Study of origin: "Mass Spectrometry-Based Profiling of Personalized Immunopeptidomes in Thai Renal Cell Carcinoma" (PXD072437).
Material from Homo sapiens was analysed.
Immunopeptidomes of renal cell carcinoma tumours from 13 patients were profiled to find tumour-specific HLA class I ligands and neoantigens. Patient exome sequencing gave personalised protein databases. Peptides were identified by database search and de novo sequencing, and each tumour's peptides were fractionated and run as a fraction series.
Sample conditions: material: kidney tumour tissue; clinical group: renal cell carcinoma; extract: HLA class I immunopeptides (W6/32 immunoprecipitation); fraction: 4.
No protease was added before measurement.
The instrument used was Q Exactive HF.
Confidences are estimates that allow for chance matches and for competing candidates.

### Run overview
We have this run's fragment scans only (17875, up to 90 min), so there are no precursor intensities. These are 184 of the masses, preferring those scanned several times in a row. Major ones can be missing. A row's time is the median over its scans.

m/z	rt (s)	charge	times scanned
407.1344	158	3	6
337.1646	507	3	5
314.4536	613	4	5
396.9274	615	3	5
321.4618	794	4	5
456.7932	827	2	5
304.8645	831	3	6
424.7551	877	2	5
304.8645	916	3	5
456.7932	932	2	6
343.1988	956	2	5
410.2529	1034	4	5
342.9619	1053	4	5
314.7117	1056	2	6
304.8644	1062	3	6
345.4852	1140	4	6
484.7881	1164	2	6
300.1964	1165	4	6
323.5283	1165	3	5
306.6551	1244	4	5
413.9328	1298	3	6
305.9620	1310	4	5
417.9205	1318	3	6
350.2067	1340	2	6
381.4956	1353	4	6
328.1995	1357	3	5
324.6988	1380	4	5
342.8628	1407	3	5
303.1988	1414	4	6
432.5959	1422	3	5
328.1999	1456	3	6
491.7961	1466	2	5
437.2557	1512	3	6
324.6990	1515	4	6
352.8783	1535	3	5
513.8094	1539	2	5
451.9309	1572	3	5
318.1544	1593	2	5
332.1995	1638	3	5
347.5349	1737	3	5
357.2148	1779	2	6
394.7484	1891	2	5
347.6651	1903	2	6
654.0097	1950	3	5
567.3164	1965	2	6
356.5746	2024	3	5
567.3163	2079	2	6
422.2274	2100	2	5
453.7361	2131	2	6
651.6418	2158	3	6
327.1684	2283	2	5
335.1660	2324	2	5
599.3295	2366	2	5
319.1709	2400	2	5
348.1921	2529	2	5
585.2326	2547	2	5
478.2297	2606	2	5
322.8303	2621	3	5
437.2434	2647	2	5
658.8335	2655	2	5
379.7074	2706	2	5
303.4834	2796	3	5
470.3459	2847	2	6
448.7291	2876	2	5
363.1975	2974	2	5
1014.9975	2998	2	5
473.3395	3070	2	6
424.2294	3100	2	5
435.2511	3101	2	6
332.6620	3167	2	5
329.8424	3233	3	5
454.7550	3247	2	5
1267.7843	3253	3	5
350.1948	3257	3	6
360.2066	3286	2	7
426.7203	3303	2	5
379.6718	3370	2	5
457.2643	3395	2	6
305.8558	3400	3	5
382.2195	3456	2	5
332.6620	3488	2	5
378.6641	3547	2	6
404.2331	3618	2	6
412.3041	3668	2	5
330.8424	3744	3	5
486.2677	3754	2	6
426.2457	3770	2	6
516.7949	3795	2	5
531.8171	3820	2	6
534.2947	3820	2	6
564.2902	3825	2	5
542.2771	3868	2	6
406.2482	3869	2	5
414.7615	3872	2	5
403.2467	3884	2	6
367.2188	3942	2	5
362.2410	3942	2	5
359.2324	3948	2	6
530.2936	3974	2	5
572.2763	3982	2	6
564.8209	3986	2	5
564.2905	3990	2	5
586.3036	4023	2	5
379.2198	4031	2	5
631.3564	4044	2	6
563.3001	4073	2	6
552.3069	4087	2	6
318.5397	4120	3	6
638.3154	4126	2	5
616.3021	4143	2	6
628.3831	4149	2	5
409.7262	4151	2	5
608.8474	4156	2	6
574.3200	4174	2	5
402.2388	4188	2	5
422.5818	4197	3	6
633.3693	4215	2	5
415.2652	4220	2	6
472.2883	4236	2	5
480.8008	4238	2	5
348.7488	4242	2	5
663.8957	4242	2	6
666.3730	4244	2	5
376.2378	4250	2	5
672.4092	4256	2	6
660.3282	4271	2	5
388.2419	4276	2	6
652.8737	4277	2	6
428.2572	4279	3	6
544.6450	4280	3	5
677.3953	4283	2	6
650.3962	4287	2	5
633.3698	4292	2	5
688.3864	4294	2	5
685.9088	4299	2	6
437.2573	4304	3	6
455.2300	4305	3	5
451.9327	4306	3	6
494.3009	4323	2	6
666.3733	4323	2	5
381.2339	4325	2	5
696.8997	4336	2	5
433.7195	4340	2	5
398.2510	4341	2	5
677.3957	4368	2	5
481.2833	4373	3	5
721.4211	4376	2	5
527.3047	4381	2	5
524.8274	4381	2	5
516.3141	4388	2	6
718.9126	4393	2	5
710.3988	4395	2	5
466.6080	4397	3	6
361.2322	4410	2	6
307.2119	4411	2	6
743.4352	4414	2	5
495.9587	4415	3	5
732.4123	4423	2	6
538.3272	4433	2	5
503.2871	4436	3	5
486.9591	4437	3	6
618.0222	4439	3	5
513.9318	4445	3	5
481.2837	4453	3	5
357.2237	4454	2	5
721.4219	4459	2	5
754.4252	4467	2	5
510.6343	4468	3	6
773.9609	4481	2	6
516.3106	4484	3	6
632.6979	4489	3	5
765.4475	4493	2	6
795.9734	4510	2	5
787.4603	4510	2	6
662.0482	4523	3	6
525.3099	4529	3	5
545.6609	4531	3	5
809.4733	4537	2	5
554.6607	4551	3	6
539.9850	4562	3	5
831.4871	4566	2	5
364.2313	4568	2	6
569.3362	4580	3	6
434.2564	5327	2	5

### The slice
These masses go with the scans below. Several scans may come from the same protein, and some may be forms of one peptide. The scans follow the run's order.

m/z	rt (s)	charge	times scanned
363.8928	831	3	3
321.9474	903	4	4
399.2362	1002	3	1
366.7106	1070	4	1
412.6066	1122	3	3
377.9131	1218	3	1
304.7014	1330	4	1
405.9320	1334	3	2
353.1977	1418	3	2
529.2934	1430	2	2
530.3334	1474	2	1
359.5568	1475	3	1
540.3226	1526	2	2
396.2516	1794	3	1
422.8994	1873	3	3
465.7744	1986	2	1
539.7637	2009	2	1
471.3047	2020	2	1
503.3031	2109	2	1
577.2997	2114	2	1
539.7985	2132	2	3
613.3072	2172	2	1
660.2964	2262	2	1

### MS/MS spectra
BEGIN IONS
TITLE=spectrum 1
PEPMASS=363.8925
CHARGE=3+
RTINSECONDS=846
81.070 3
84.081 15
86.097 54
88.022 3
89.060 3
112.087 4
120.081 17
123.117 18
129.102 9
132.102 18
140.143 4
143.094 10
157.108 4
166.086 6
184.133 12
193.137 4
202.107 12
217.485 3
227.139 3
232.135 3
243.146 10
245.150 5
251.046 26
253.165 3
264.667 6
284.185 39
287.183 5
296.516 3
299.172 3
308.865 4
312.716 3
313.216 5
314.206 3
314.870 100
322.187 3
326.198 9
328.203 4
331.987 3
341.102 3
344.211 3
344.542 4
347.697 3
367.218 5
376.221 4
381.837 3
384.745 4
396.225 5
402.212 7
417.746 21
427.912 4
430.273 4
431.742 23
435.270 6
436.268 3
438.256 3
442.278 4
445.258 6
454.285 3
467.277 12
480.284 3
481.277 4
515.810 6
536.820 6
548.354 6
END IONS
ID: RRAASLLRF
ID confidence: secure
Alternatives: nothing close
From: Electron transfer flavoprotein subunit alpha, mitochondrial (ETFA, P13804)
Ions assigned: 86.097 imm L/I, 112.087 imm R-NH3, 120.081 imm F, 157.108 b2^2, 166.086 y1, 314.206 int SLL, 322.187 y2, 328.203 b6^2, 367.218 b3-NH3, 384.745 b7^2, 435.270 y3, 438.256 b4-NH3, 454.285 b8-NH3^2, 548.354 y4

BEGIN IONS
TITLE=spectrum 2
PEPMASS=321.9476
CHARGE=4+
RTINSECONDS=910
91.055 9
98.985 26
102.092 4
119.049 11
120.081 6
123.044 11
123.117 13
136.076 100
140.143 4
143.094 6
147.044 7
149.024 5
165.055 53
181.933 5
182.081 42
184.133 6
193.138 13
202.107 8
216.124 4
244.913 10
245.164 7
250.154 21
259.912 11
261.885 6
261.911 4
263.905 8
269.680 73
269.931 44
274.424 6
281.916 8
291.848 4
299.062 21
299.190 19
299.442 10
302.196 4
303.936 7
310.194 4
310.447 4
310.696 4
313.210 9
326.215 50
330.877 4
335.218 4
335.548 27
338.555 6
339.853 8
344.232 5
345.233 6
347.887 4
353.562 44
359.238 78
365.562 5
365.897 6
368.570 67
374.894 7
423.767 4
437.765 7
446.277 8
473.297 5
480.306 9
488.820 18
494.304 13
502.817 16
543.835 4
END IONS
ID: RRFRKFLVY
ID confidence: probable
Alternatives: nothing close
From: Rab GDP dissociation inhibitor beta (GDI2, P50395)
Ions assigned: 120.081 imm F, 136.076 imm Y, 182.081 y1, 313.210 b2, 335.548 b7^3, 368.570 b8^3, 437.765 b6-NH3^2, 446.277 b6^2, 494.304 b7-NH3^2, 502.817 b7^2, 543.835 b8-NH3^2

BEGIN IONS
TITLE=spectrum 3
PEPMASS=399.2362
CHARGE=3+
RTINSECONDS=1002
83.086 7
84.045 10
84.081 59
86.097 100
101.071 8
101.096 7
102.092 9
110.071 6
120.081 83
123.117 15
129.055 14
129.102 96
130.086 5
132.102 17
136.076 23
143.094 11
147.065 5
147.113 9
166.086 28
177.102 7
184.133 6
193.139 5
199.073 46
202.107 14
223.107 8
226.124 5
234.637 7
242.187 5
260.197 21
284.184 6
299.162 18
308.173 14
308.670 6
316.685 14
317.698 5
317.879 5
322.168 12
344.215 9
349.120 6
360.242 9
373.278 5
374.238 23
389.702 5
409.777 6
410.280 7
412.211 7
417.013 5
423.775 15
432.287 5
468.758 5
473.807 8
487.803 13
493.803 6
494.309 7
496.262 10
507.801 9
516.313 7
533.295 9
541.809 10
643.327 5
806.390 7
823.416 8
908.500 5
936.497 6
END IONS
ID: KRNNFYIKI
ID confidence: probable
Alternatives: nothing close
From: Band 4.1-like protein 3 (EPB41L3, Q9Y2J2)
Ions assigned: 84.081 imm K-NH3, 86.097 imm L/I, 120.081 imm F, 132.102 y1, 136.076 imm Y, 242.187 y2-H2O, 260.197 y2, 322.168 b5-NH3^2, 373.278 y3, 412.211 b6^2, 468.758 b7^2, 496.262 b4-NH3, 643.327 b5-NH3, 806.390 b6-NH3, 823.416 b6, 908.500 a7, 936.497 b7

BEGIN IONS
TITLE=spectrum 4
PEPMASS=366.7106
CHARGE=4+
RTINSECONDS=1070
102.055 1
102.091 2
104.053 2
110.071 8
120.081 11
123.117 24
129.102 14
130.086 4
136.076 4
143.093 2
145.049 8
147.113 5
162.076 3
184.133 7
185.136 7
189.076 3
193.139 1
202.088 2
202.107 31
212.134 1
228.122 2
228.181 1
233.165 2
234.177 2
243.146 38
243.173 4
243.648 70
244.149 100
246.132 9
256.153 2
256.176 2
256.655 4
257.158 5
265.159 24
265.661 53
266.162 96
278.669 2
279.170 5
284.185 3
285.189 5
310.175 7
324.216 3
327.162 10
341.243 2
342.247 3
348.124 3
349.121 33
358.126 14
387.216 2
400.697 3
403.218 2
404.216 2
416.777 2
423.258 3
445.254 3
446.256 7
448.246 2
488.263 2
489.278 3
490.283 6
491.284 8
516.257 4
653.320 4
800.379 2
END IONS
ID: RVMEHFIKLYK
ID confidence: probable
Alternatives: nothing close
From: Endoplasmic reticulum chaperone BiP (HSPA5, P11021)
Ions assigned: 102.055 imm E, 104.053 imm M, 110.071 imm H, 120.081 b2-NH3^2, 129.102 y1-H2O, 130.086 y1-NH3, 136.076 imm Y, 147.113 y1, 212.134 y3^2, 228.181 a2, 256.176 b2, 310.175 y2, 327.162 b5^2, 387.216 b3, 400.697 b6^2, 423.258 y3, 488.263 a4, 516.257 b4, 653.320 b5, 800.379 b6

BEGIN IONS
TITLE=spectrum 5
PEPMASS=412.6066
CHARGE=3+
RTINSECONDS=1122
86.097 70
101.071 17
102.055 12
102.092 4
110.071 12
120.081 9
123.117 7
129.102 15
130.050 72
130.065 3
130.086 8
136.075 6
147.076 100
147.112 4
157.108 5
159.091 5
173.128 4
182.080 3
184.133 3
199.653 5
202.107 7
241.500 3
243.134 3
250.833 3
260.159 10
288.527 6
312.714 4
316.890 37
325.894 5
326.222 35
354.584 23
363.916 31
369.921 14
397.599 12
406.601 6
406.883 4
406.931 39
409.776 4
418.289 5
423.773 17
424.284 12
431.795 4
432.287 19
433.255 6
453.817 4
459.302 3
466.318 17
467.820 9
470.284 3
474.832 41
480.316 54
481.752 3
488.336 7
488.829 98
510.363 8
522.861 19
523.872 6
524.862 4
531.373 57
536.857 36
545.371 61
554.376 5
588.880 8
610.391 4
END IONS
ID: RRLPRALLLQ
ID confidence: favoured
Alternatives: nothing close
From: Protein O-glucosyltransferase 3 (POGLUT3, Q7Z4H8), if the peptide is right
Ions assigned: 86.097 imm L/I, 101.071 imm Q, 130.050 y1-NH3, 147.076 y1, 157.108 b2^2, 243.134 y2-NH3, 260.159 y2, 406.601 p-H2O^3, 406.931 p-NH3^3, 423.773 b7-NH3^2, 432.287 b7^2, 480.316 b8-NH3^2, 488.829 b8^2, 536.857 b9-NH3^2, 545.371 b9^2

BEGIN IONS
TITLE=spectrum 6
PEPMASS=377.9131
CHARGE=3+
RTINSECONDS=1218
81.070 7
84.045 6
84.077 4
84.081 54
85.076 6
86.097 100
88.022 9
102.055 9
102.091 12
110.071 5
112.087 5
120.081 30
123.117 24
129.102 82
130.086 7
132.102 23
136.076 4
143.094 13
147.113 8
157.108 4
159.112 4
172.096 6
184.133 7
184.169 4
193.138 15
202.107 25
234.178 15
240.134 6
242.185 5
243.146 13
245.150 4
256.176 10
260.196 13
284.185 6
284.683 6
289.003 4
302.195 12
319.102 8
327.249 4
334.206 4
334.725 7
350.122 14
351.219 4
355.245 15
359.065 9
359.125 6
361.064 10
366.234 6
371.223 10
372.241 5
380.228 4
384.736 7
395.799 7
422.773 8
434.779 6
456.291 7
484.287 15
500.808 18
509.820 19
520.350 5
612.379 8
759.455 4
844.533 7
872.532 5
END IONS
ID: RVVEKFLKI
ID confidence: secure
Alternatives: nothing close
From: Exportin-6 (XPO6, Q96QU8)
Ions assigned: 84.045 imm E-H2O, 84.081 imm K-NH3, 86.097 imm L/I, 102.055 imm E, 112.087 imm R-NH3, 120.081 b2-NH3^2, 132.102 y1, 242.185 y2-H2O, 256.176 b2, 260.196 y2, 327.249 a3, 355.245 b3, 371.223 b6-H2O^2, 372.241 p-NH3^3, 380.228 b6^2, 456.291 a4, 484.287 b4, 520.350 y4, 612.379 b5, 759.455 b6, 844.533 a7, 872.532 b7

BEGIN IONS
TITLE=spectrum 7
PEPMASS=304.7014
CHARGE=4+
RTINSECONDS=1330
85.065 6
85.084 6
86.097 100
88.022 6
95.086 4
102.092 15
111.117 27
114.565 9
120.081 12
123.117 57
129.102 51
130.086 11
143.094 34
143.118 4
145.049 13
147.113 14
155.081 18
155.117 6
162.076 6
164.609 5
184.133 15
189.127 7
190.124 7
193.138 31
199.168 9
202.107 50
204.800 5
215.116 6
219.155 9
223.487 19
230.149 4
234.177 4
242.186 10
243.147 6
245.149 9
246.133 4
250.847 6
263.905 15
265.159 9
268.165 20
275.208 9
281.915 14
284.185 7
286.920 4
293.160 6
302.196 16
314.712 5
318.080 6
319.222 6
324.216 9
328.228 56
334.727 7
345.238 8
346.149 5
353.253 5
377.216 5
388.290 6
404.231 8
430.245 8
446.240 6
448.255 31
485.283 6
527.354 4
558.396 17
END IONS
ID: KTFALPGIIKK
ID confidence: secure
Alternatives: nothing close
From: F-BAR domain only protein 2 (FCHO2, Q0JRZ9)
Ions assigned: 86.097 imm L/I, 120.081 imm F, 129.102 y1-H2O, 130.086 y1-NH3, 147.113 y1, 219.155 y6^3, 230.149 b2, 268.165 int LPG, 275.208 y2, 328.228 y6^2, 377.216 b3, 388.290 y3, 430.245 b4-H2O, 448.255 b4, 558.396 y5

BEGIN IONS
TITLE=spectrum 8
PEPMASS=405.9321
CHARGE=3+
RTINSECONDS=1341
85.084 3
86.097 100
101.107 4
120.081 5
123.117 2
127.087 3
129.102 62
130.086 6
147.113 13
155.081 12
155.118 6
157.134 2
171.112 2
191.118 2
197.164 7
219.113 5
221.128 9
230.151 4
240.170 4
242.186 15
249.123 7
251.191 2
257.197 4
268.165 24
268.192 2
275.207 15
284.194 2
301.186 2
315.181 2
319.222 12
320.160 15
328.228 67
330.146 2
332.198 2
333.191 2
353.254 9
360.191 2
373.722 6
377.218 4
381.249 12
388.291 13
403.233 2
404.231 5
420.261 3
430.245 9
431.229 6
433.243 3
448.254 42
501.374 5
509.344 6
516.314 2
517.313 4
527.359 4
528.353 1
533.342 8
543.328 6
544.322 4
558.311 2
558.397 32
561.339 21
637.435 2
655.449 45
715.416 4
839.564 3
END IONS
Same neutral mass as scan 7, in a different charge state and at about the same time. The peaks in common include that scan's b2, b3, b4, y1, y2, y3, y5 and y6^2.
ID: KTFALPGIIKK
ID confidence: secure
Alternatives: nothing close
From: F-BAR domain only protein 2 (FCHO2, Q0JRZ9)
Ions assigned: 86.097 imm L/I, 101.107 a1, 120.081 imm F, 127.087 int PG-CO, 129.102 y1-H2O, 130.086 y1-NH3, 147.113 y1, 155.081 int PG, 171.112 int GI, 191.118 int FA-CO, 219.113 int FA, 221.128 int TF-CO, 230.151 b2, 242.186 int IK, 249.123 int TF, 251.191 y4^2, 257.197 y2-H2O, 268.165 int LPG, 275.207 y2, 284.194 int GII, 320.160 int TFA, 328.228 y6^2, 332.198 int FAL, 360.191 b3-NH3, 377.218 b3, 381.249 int LPGI, 388.291 y3, 420.261 a4, 430.245 b4-H2O, 431.229 b4-NH3, 433.243 int TFAL, 448.254 b4, 501.374 y4, 509.344 int PGIIK, 533.342 a5, 543.328 b5-H2O, 558.397 y5, 561.339 b5, 655.449 y6, 715.416 b7, 839.564 y8

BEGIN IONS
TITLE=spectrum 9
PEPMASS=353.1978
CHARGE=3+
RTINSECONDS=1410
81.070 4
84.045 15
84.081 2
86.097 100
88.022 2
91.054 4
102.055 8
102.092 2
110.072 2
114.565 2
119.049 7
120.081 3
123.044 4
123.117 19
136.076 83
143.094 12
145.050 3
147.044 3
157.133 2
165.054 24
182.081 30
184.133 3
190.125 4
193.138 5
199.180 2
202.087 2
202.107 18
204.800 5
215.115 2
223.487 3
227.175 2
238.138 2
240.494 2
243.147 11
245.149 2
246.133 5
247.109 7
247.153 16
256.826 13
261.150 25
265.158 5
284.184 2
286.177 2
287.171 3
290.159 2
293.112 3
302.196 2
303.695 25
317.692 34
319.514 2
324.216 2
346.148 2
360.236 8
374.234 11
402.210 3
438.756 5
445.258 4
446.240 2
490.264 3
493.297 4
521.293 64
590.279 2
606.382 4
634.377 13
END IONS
ID: GRLGHILEY
ID confidence: probable
Alternatives: nothing close
From: Kelch-like protein 7 (KLHL7, Q8IXQ5)
Ions assigned: 84.045 imm E-H2O, 86.097 imm L/I, 102.055 imm E, 110.072 imm H, 136.076 imm Y, 182.081 y1, 199.180 int IL-CO, 227.175 int IL, 261.150 b5^2, 293.112 y2-H2O, 317.692 b6^2, 374.234 b7^2, 438.756 b8^2, 493.297 a5, 521.293 b5, 606.382 a6, 634.377 b6

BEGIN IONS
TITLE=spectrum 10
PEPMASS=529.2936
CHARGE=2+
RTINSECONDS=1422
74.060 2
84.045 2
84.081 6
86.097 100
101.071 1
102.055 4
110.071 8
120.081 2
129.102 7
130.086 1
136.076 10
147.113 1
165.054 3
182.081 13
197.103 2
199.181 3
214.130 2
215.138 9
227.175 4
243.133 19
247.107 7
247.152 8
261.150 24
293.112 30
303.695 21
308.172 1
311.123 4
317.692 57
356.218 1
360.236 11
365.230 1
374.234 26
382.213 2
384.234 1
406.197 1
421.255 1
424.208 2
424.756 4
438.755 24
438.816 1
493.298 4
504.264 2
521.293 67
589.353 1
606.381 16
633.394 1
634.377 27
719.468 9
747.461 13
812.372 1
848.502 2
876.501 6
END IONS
The same neutral mass as scan 9, at another charge and at about the same time. Shared peaks include that scan's b5, b5^2, b6, b6^2, b7^2, b8^2 and y1.
ID: GRLGHILEY
ID confidence: secure
Alternatives: nothing close
From: Kelch-like protein 7 (KLHL7, Q8IXQ5)
Ions assigned: 84.045 imm E-H2O, 86.097 imm L/I, 102.055 imm E, 110.071 imm H, 136.076 imm Y, 182.081 y1, 197.103 b2-NH3, 199.181 int IL-CO, 214.130 b2, 215.138 int LE-CO, 227.175 int IL, 243.133 int LE, 261.150 b5^2, 293.112 y2-H2O, 308.172 int LGH, 311.123 y2, 317.692 b6^2, 356.218 int ILE, 365.230 b7-H2O^2, 374.234 b7^2, 384.234 b4, 406.197 y3-H2O, 421.255 int LGHI, 424.208 y3, 438.755 b8^2, 493.298 a5, 504.264 b5-NH3, 521.293 b5, 606.381 a6, 634.377 b6, 719.468 a7, 747.461 b7, 876.501 b8

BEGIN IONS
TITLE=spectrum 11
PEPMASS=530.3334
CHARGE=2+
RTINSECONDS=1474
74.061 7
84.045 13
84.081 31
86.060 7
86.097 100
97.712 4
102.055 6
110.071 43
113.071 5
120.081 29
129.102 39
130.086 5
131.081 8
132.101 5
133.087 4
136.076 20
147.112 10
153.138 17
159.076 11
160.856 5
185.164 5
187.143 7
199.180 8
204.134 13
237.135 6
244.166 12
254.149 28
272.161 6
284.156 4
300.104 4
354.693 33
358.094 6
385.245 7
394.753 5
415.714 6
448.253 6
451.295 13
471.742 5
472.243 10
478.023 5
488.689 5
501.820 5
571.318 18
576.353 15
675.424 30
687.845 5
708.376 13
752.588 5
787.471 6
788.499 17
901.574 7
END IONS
ID: GTLIVKMIGK
ID confidence: secure
Alternatives: nothing close
From: Solute carrier family 2, facilitated glucose transporter member 9 (SLC2A9, Q9NRM0)
Ions assigned: 74.061 imm T, 84.081 imm K-NH3, 86.097 imm L/I, 129.102 y1-H2O, 130.086 y1-NH3, 131.081 a2, 147.112 y1, 159.076 b2, 204.134 y2, 244.166 a3, 254.149 b3-H2O, 272.161 b3, 385.245 b4, 394.753 y7^2, 448.253 y4, 451.295 y8^2, 501.820 y9^2, 576.353 y5, 675.424 y6, 788.499 y7, 901.574 y8

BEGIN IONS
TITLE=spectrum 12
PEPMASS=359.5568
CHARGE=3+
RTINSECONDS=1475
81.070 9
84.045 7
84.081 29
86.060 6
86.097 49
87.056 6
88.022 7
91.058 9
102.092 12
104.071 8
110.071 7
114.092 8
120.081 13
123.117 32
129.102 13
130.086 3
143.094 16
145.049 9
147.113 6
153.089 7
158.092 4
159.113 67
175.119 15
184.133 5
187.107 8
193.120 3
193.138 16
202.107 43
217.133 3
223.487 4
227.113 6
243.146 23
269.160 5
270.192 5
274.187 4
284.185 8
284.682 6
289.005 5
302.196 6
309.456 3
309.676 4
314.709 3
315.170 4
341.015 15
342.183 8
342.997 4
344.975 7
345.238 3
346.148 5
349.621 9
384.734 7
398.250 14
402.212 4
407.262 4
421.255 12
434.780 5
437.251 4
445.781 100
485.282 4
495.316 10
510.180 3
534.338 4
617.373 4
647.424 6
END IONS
ID: SVSRLIFVR
ID confidence: secure
Alternatives: nothing close
From: Prolyl endopeptidase (PREP, P48147)
Ions assigned: 86.097 imm L/I, 120.081 imm F, 158.092 y1-NH3, 159.113 a2, 175.119 y1, 187.107 b2, 274.187 y2, 421.255 y3, 445.781 y7^2, 495.316 y8^2, 534.338 y4, 647.424 y5

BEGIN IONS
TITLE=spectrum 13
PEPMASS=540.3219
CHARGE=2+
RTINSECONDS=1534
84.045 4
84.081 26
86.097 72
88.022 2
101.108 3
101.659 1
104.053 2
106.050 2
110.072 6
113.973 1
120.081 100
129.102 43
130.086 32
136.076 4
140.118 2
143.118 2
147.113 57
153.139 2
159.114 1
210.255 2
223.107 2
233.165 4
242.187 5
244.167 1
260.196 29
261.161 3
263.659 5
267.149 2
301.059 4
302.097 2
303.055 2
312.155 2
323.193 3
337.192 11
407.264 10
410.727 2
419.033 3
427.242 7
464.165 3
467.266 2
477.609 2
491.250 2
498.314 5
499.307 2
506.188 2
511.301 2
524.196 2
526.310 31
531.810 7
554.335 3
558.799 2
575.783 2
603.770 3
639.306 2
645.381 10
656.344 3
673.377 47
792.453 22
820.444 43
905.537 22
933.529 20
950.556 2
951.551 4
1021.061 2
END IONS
ID: RAAQVFFLK
ID confidence: probable
Alternatives: nothing close
From: Dual specificity protein phosphatase 1 (DUSP1, P28562)
Ions assigned: 84.045 imm Q-NH3, 84.081 imm K-NH3, 86.097 imm L/I, 101.108 imm K, 120.081 imm F, 129.102 y1-H2O, 130.086 y1-NH3, 147.113 y1, 233.165 int FL-CO, 242.187 y2-H2O, 260.196 y2, 261.161 int FL, 263.659 b5^2, 337.192 b6^2, 407.264 y3, 410.727 b7^2, 427.242 b4, 467.266 b8^2, 498.314 a5, 526.310 b5, 531.810 p-NH3^2, 554.335 y4, 645.381 a6, 656.344 b6-NH3, 673.377 b6, 792.453 a7, 820.444 b7, 905.537 a8, 933.529 b8

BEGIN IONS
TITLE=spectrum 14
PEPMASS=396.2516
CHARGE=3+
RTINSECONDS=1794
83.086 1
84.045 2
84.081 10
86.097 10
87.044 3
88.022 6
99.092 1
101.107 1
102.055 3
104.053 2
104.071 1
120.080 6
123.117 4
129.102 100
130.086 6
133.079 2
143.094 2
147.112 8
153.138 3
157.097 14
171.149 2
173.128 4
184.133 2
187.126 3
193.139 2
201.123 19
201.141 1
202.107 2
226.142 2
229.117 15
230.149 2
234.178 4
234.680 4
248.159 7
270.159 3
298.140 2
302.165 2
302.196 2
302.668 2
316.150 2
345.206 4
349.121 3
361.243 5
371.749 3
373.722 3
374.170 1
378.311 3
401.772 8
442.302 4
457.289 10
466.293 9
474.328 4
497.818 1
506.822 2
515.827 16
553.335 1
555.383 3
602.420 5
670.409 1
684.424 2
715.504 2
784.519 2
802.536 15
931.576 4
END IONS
ID: GVVESLKIITK
ID confidence: secure
Alternatives: nothing close
From: Isocitrate dehydrogenase [NAD] subunit gamma, mitochondrial (IDH3G, P51553)
Ions assigned: 84.045 imm E-H2O, 84.081 imm K-NH3, 86.097 imm L/I, 101.107 imm K, 102.055 imm E, 129.102 a2, 130.086 y1-NH3, 147.112 y1, 157.097 b2, 173.128 int SL-CO, 201.123 int SL, 229.117 int VE, 230.149 y2-H2O, 248.159 y2, 298.140 int VES-H2O, 316.150 int VES, 361.243 y3, 401.772 y7^2, 442.302 int SLKI, 457.289 y8-H2O^2, 466.293 y8^2, 474.328 y4, 506.822 y9-H2O^2, 515.827 y9^2, 602.420 y5, 715.504 y6, 784.519 y7-H2O, 802.536 y7, 931.576 y8

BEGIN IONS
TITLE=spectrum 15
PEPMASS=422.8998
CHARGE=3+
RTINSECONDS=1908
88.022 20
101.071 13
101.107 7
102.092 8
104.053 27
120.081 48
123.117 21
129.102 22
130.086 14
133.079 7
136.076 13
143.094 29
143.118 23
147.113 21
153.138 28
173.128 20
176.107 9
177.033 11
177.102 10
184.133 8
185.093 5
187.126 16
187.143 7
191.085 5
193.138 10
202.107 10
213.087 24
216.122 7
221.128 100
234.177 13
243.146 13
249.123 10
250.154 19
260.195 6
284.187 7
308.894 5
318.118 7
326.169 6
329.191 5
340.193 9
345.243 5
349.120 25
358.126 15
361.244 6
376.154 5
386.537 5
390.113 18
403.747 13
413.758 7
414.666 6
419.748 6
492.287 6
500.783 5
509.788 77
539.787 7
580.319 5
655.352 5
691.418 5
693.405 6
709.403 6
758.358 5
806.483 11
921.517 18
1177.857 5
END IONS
ID: TFPDIIRNYK
ID confidence: secure
Alternatives: nothing close
From: Signal transducer and activator of transcription 1-alpha/beta (STAT1, P42224)
Ions assigned: 101.107 imm K, 120.081 imm F, 129.102 y1-H2O, 130.086 y1-NH3, 136.076 imm Y, 147.113 y1, 221.128 a2, 249.123 b2, 326.169 int PDI, 340.193 y8^3, 403.747 y6^2, 500.783 y8-H2O^2, 509.788 y8^2, 580.319 y4, 693.405 y5, 709.403 int PDIIRN, 806.483 y6, 921.517 y7

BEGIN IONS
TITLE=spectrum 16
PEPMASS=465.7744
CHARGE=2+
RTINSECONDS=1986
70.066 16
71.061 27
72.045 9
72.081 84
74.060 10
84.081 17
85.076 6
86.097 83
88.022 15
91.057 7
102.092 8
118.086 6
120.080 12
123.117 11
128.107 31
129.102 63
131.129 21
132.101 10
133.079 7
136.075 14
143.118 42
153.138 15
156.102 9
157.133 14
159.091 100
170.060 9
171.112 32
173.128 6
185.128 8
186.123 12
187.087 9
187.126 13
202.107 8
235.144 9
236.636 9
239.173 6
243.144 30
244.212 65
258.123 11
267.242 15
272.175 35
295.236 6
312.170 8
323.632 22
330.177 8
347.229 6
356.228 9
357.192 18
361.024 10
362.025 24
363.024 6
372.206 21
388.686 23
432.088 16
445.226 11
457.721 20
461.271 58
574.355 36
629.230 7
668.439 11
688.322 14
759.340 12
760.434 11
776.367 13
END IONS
ID: VAWIGGKSL
ID confidence: secure
Alternatives: nothing close
From: Transmembrane protein 263 (TMEM263, Q8WUH6)
Ions assigned: 72.081 imm V, 84.081 imm K-NH3, 86.097 imm L/I, 132.101 y1, 143.118 a2, 159.091 imm W, 171.112 b2, 243.144 int GGK, 330.177 int GGKS, 347.229 y3, 356.228 int IGGK, 357.192 b3, 372.206 y7-NH3^2, 461.271 y5, 574.355 y6, 760.434 y7

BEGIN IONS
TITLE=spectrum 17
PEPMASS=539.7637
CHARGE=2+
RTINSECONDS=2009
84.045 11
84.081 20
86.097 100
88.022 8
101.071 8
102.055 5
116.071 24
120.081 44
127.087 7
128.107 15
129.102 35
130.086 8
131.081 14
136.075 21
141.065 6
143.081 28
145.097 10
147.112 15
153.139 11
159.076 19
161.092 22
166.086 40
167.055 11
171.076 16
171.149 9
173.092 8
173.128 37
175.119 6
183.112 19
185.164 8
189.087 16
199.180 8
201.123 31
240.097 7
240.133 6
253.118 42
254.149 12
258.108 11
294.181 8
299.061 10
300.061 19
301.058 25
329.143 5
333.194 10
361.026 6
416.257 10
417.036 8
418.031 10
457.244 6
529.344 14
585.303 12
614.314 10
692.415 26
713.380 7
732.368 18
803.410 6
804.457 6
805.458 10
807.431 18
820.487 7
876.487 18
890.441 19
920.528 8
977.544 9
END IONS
ID: STSAFGAYFK
ID confidence: secure
Alternatives: nothing close
From: Solute carrier family 2, facilitated glucose transporter member 8 (SLC2A8, Q9NY64)
Ions assigned: 84.081 imm K-NH3, 120.081 imm F, 129.102 y1-H2O, 130.086 y1-NH3, 136.075 imm Y, 147.112 y1, 161.092 a2, 171.076 b2-H2O, 189.087 b2, 258.108 b3-H2O, 294.181 y2, 329.143 b4-H2O, 457.244 y3, 585.303 y5, 732.368 y6, 803.410 y7, 890.441 y8

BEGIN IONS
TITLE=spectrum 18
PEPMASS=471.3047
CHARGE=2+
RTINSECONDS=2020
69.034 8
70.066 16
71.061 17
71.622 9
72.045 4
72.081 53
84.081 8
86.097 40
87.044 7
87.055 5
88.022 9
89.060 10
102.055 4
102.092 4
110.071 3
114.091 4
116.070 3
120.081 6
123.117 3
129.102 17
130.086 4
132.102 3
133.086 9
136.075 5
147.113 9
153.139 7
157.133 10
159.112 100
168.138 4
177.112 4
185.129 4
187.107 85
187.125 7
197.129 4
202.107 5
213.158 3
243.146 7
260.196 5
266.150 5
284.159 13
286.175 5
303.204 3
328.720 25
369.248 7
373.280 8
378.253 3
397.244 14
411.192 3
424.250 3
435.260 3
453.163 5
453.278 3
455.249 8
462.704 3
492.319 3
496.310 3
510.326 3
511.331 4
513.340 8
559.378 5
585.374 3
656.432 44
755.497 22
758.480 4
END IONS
ID: SVVPSVILK
ID confidence: secure
Alternatives: nothing close
From: Origin recognition complex subunit 1 (ORC1, Q13415)
Ions assigned: 70.066 imm P, 72.081 imm V, 84.081 imm K-NH3, 86.097 imm L/I, 129.102 y1-H2O, 130.086 y1-NH3, 147.113 y1, 159.112 a2, 187.107 b2, 197.129 int VP, 213.158 int VI, 260.196 y2, 266.150 int VPS-H2O, 284.159 int VPS, 286.175 b3, 328.720 y6^2, 369.248 y7-H2O^2, 373.280 y3, 378.253 y7^2, 397.244 int PSVI, 510.326 int PSVIL, 559.378 y5, 656.432 y6, 755.497 y7

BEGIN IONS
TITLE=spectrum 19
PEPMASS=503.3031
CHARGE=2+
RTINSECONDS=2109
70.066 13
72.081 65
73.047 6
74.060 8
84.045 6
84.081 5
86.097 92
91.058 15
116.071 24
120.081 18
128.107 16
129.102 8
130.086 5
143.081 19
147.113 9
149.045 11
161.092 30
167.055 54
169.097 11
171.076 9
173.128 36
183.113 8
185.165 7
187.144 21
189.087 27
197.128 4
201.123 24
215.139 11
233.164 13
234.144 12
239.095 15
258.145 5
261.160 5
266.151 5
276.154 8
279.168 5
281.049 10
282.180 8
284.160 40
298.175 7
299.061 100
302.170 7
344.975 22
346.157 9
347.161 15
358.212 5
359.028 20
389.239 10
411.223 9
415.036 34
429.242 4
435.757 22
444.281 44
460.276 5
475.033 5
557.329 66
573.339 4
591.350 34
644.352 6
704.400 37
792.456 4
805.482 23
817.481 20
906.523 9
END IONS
ID: VTTIFPISK
ID confidence: secure
Alternatives: nothing close
From: Inositol 1,4,5-trisphosphate-gated calcium channel ITPR1 (ITPR1, Q14643)
Ions assigned: 70.066 imm P, 72.081 imm V, 74.060 imm T, 84.081 imm K-NH3, 86.097 imm L/I, 120.081 imm F, 129.102 y1-H2O, 130.086 y1-NH3, 147.113 y1, 173.128 a2, 183.113 b2-H2O, 201.123 b2, 234.144 y2, 284.160 b3-H2O, 298.175 int PIS, 302.170 b3, 358.212 int IFP, 444.281 y4, 573.339 y5-H2O, 591.350 y5, 805.482 y7, 906.523 y8

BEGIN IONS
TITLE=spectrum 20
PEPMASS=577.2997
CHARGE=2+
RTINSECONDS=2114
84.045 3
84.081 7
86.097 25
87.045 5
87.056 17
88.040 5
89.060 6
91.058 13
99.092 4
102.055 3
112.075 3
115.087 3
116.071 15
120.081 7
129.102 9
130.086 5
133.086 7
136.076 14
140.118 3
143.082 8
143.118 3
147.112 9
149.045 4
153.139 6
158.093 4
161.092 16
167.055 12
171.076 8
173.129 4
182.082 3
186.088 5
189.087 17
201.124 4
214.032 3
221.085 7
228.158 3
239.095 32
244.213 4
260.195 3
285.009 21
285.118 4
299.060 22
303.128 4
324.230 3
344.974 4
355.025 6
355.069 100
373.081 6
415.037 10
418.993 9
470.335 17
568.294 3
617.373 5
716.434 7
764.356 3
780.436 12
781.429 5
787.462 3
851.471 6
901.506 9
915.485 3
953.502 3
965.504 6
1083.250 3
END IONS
ID: STNAYM(ox)PLLK
ID confidence: secure
Alternatives: nothing close
From: tRNA (guanosine(18)-2'-O)-methyltransferase TARBP1 (TARBP1, Q13395)
Ions assigned: 84.081 imm K-NH3, 86.097 imm L/I, 87.056 imm N, 129.102 y1-H2O, 130.086 y1-NH3, 136.076 imm Y, 147.112 y1, 161.092 a2, 171.076 b2-H2O, 189.087 b2, 260.195 y2, 285.118 b3-H2O, 303.128 b3, 324.230 int PLL, 470.335 y4, 568.294 p-H2O^2, 617.373 y5, 716.434 y6-CH4SO, 780.436 y6, 851.471 y7, 965.504 y8

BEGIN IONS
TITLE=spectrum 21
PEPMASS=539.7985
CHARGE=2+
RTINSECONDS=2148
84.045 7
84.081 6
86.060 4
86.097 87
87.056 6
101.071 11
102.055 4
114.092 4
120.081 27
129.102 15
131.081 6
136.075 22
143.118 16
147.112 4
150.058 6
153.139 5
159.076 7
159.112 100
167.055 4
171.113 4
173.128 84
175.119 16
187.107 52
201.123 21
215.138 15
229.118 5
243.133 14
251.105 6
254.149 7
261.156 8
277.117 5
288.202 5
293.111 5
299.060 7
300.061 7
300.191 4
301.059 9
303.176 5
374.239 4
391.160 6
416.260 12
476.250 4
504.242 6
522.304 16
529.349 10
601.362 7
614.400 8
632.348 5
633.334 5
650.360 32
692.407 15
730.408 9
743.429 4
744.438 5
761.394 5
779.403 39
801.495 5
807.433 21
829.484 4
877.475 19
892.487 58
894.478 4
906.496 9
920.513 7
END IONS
ID: SVLEQSFLR
ID confidence: secure
Alternatives: nothing close
From: Origin recognition complex subunit 1 (ORC1, Q13415)
Ions assigned: 84.045 imm E-H2O, 86.097 imm L/I, 101.071 imm Q, 102.055 imm E, 120.081 imm F, 159.112 a2, 175.119 y1, 187.107 b2, 215.138 int LE-CO, 243.133 int LE, 288.202 y2, 300.191 b3, 476.250 int QSFL, 522.304 y4, 632.348 y5-H2O, 633.334 y5-NH3, 650.360 y5, 761.394 y6-H2O, 779.403 y6, 892.487 y7

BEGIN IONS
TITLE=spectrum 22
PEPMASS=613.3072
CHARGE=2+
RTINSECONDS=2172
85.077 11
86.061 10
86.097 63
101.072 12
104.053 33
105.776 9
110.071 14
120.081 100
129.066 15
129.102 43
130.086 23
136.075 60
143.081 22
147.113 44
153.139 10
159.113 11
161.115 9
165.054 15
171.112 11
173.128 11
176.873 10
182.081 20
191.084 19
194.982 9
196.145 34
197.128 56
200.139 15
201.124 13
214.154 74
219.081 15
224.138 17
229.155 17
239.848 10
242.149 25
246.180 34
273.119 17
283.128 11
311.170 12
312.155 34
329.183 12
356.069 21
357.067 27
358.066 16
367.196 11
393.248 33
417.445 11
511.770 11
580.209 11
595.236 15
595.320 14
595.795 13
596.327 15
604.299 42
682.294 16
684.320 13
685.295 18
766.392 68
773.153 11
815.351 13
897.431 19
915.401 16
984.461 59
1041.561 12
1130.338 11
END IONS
ID: QLSMGNAMFVK
ID confidence: secure
Alternatives: nothing close
From: Alpha-1-antichymotrypsin (SERPINA3, P01011)
Ions assigned: 86.097 imm L/I, 101.072 a1, 104.053 imm M, 120.081 imm F, 129.102 y1-H2O, 130.086 y1-NH3, 147.113 y1, 173.128 int LS-CO, 191.084 int SM-CO, 201.124 int LS, 214.154 a2, 219.081 int SM, 224.138 b2-H2O, 229.155 y2-NH3, 242.149 b2, 246.180 y2, 311.170 b3-H2O, 312.155 b3-NH3, 329.183 b3, 393.248 y3, 595.320 y5, 604.299 p-H2O^2, 684.320 b7-H2O, 685.295 b7-NH3, 766.392 y7, 815.351 b8-H2O, 897.431 y8, 984.461 y9

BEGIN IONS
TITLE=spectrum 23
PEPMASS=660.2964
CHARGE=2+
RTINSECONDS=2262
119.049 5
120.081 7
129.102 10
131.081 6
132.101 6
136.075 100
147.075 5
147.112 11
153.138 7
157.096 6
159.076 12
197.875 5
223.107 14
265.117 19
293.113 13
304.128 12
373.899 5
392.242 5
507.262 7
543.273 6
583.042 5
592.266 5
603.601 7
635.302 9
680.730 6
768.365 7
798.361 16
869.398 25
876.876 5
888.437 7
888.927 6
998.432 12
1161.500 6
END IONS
ID: ASYEAYEDLMK
ID confidence: secure
Alternatives: nothing close
From: Tyrosine-protein phosphatase non-receptor type 23 (PTPN23, Q9H3S7)
Ions assigned: 129.102 y1-H2O, 131.081 a2, 136.075 imm Y, 147.112 y1, 159.076 b2, 265.117 int YE-CO, 293.113 int YE, 304.128 b3-H2O, 635.302 y5, 798.361 y6, 869.398 y7, 998.432 y8, 1161.500 y9

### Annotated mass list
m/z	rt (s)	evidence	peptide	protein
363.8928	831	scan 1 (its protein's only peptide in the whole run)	RRAASLLRF	ETFA (rests on one peptide)
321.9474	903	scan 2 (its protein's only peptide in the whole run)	RRFRKFLVY	GDI2 (rests on one peptide)
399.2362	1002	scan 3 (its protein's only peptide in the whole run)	KRNNFYIKI	EPB41L3 (rests on one peptide)
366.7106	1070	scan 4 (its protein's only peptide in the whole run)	RVMEHFIKLYK	HSPA5 (rests on one peptide)
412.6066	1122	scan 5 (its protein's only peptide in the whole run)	RRLPRALLLQ (uncertain)	POGLUT3, if the peptide is right (rests on one peptide)
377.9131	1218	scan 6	RVVEKFLKI	XPO6
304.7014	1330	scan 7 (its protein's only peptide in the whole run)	KTFALPGIIKK	FCHO2 (rests on one peptide)
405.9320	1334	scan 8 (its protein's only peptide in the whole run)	KTFALPGIIKK	FCHO2 (rests on one peptide)
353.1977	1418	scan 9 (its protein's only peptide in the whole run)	GRLGHILEY	KLHL7 (rests on one peptide)
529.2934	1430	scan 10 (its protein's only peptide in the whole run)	GRLGHILEY	KLHL7 (rests on one peptide)
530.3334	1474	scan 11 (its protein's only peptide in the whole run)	GTLIVKMIGK	SLC2A9 (rests on one peptide)
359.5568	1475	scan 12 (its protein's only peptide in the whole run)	SVSRLIFVR	PREP (rests on one peptide)
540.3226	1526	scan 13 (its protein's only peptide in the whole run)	RAAQVFFLK	DUSP1 (rests on one peptide)
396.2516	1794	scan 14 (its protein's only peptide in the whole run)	GVVESLKIITK	IDH3G (rests on one peptide)
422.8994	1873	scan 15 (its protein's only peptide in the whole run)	TFPDIIRNYK	STAT1 (rests on one peptide)
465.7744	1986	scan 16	VAWIGGKSL	TMEM263
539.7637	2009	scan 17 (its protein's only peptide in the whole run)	STSAFGAYFK	SLC2A8 (rests on one peptide)
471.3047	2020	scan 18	SVVPSVILK	ORC1
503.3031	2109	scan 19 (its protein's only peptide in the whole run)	VTTIFPISK	ITPR1 (rests on one peptide)
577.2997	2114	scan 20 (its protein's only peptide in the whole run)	STNAYM(ox)PLLK	TARBP1 (rests on one peptide)
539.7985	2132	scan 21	SVLEQSFLR	ORC1
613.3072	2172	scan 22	QLSMGNAMFVK	SERPINA3
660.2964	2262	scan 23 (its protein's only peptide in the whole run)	ASYEAYEDLMK	PTPN23 (rests on one peptide)

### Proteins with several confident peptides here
- Scans 18 and 21: 2 peptides of Origin recognition complex subunit 1 (ORC1, Q13415). These scans cover residues 346-354 and 771-779 of its 861 residues.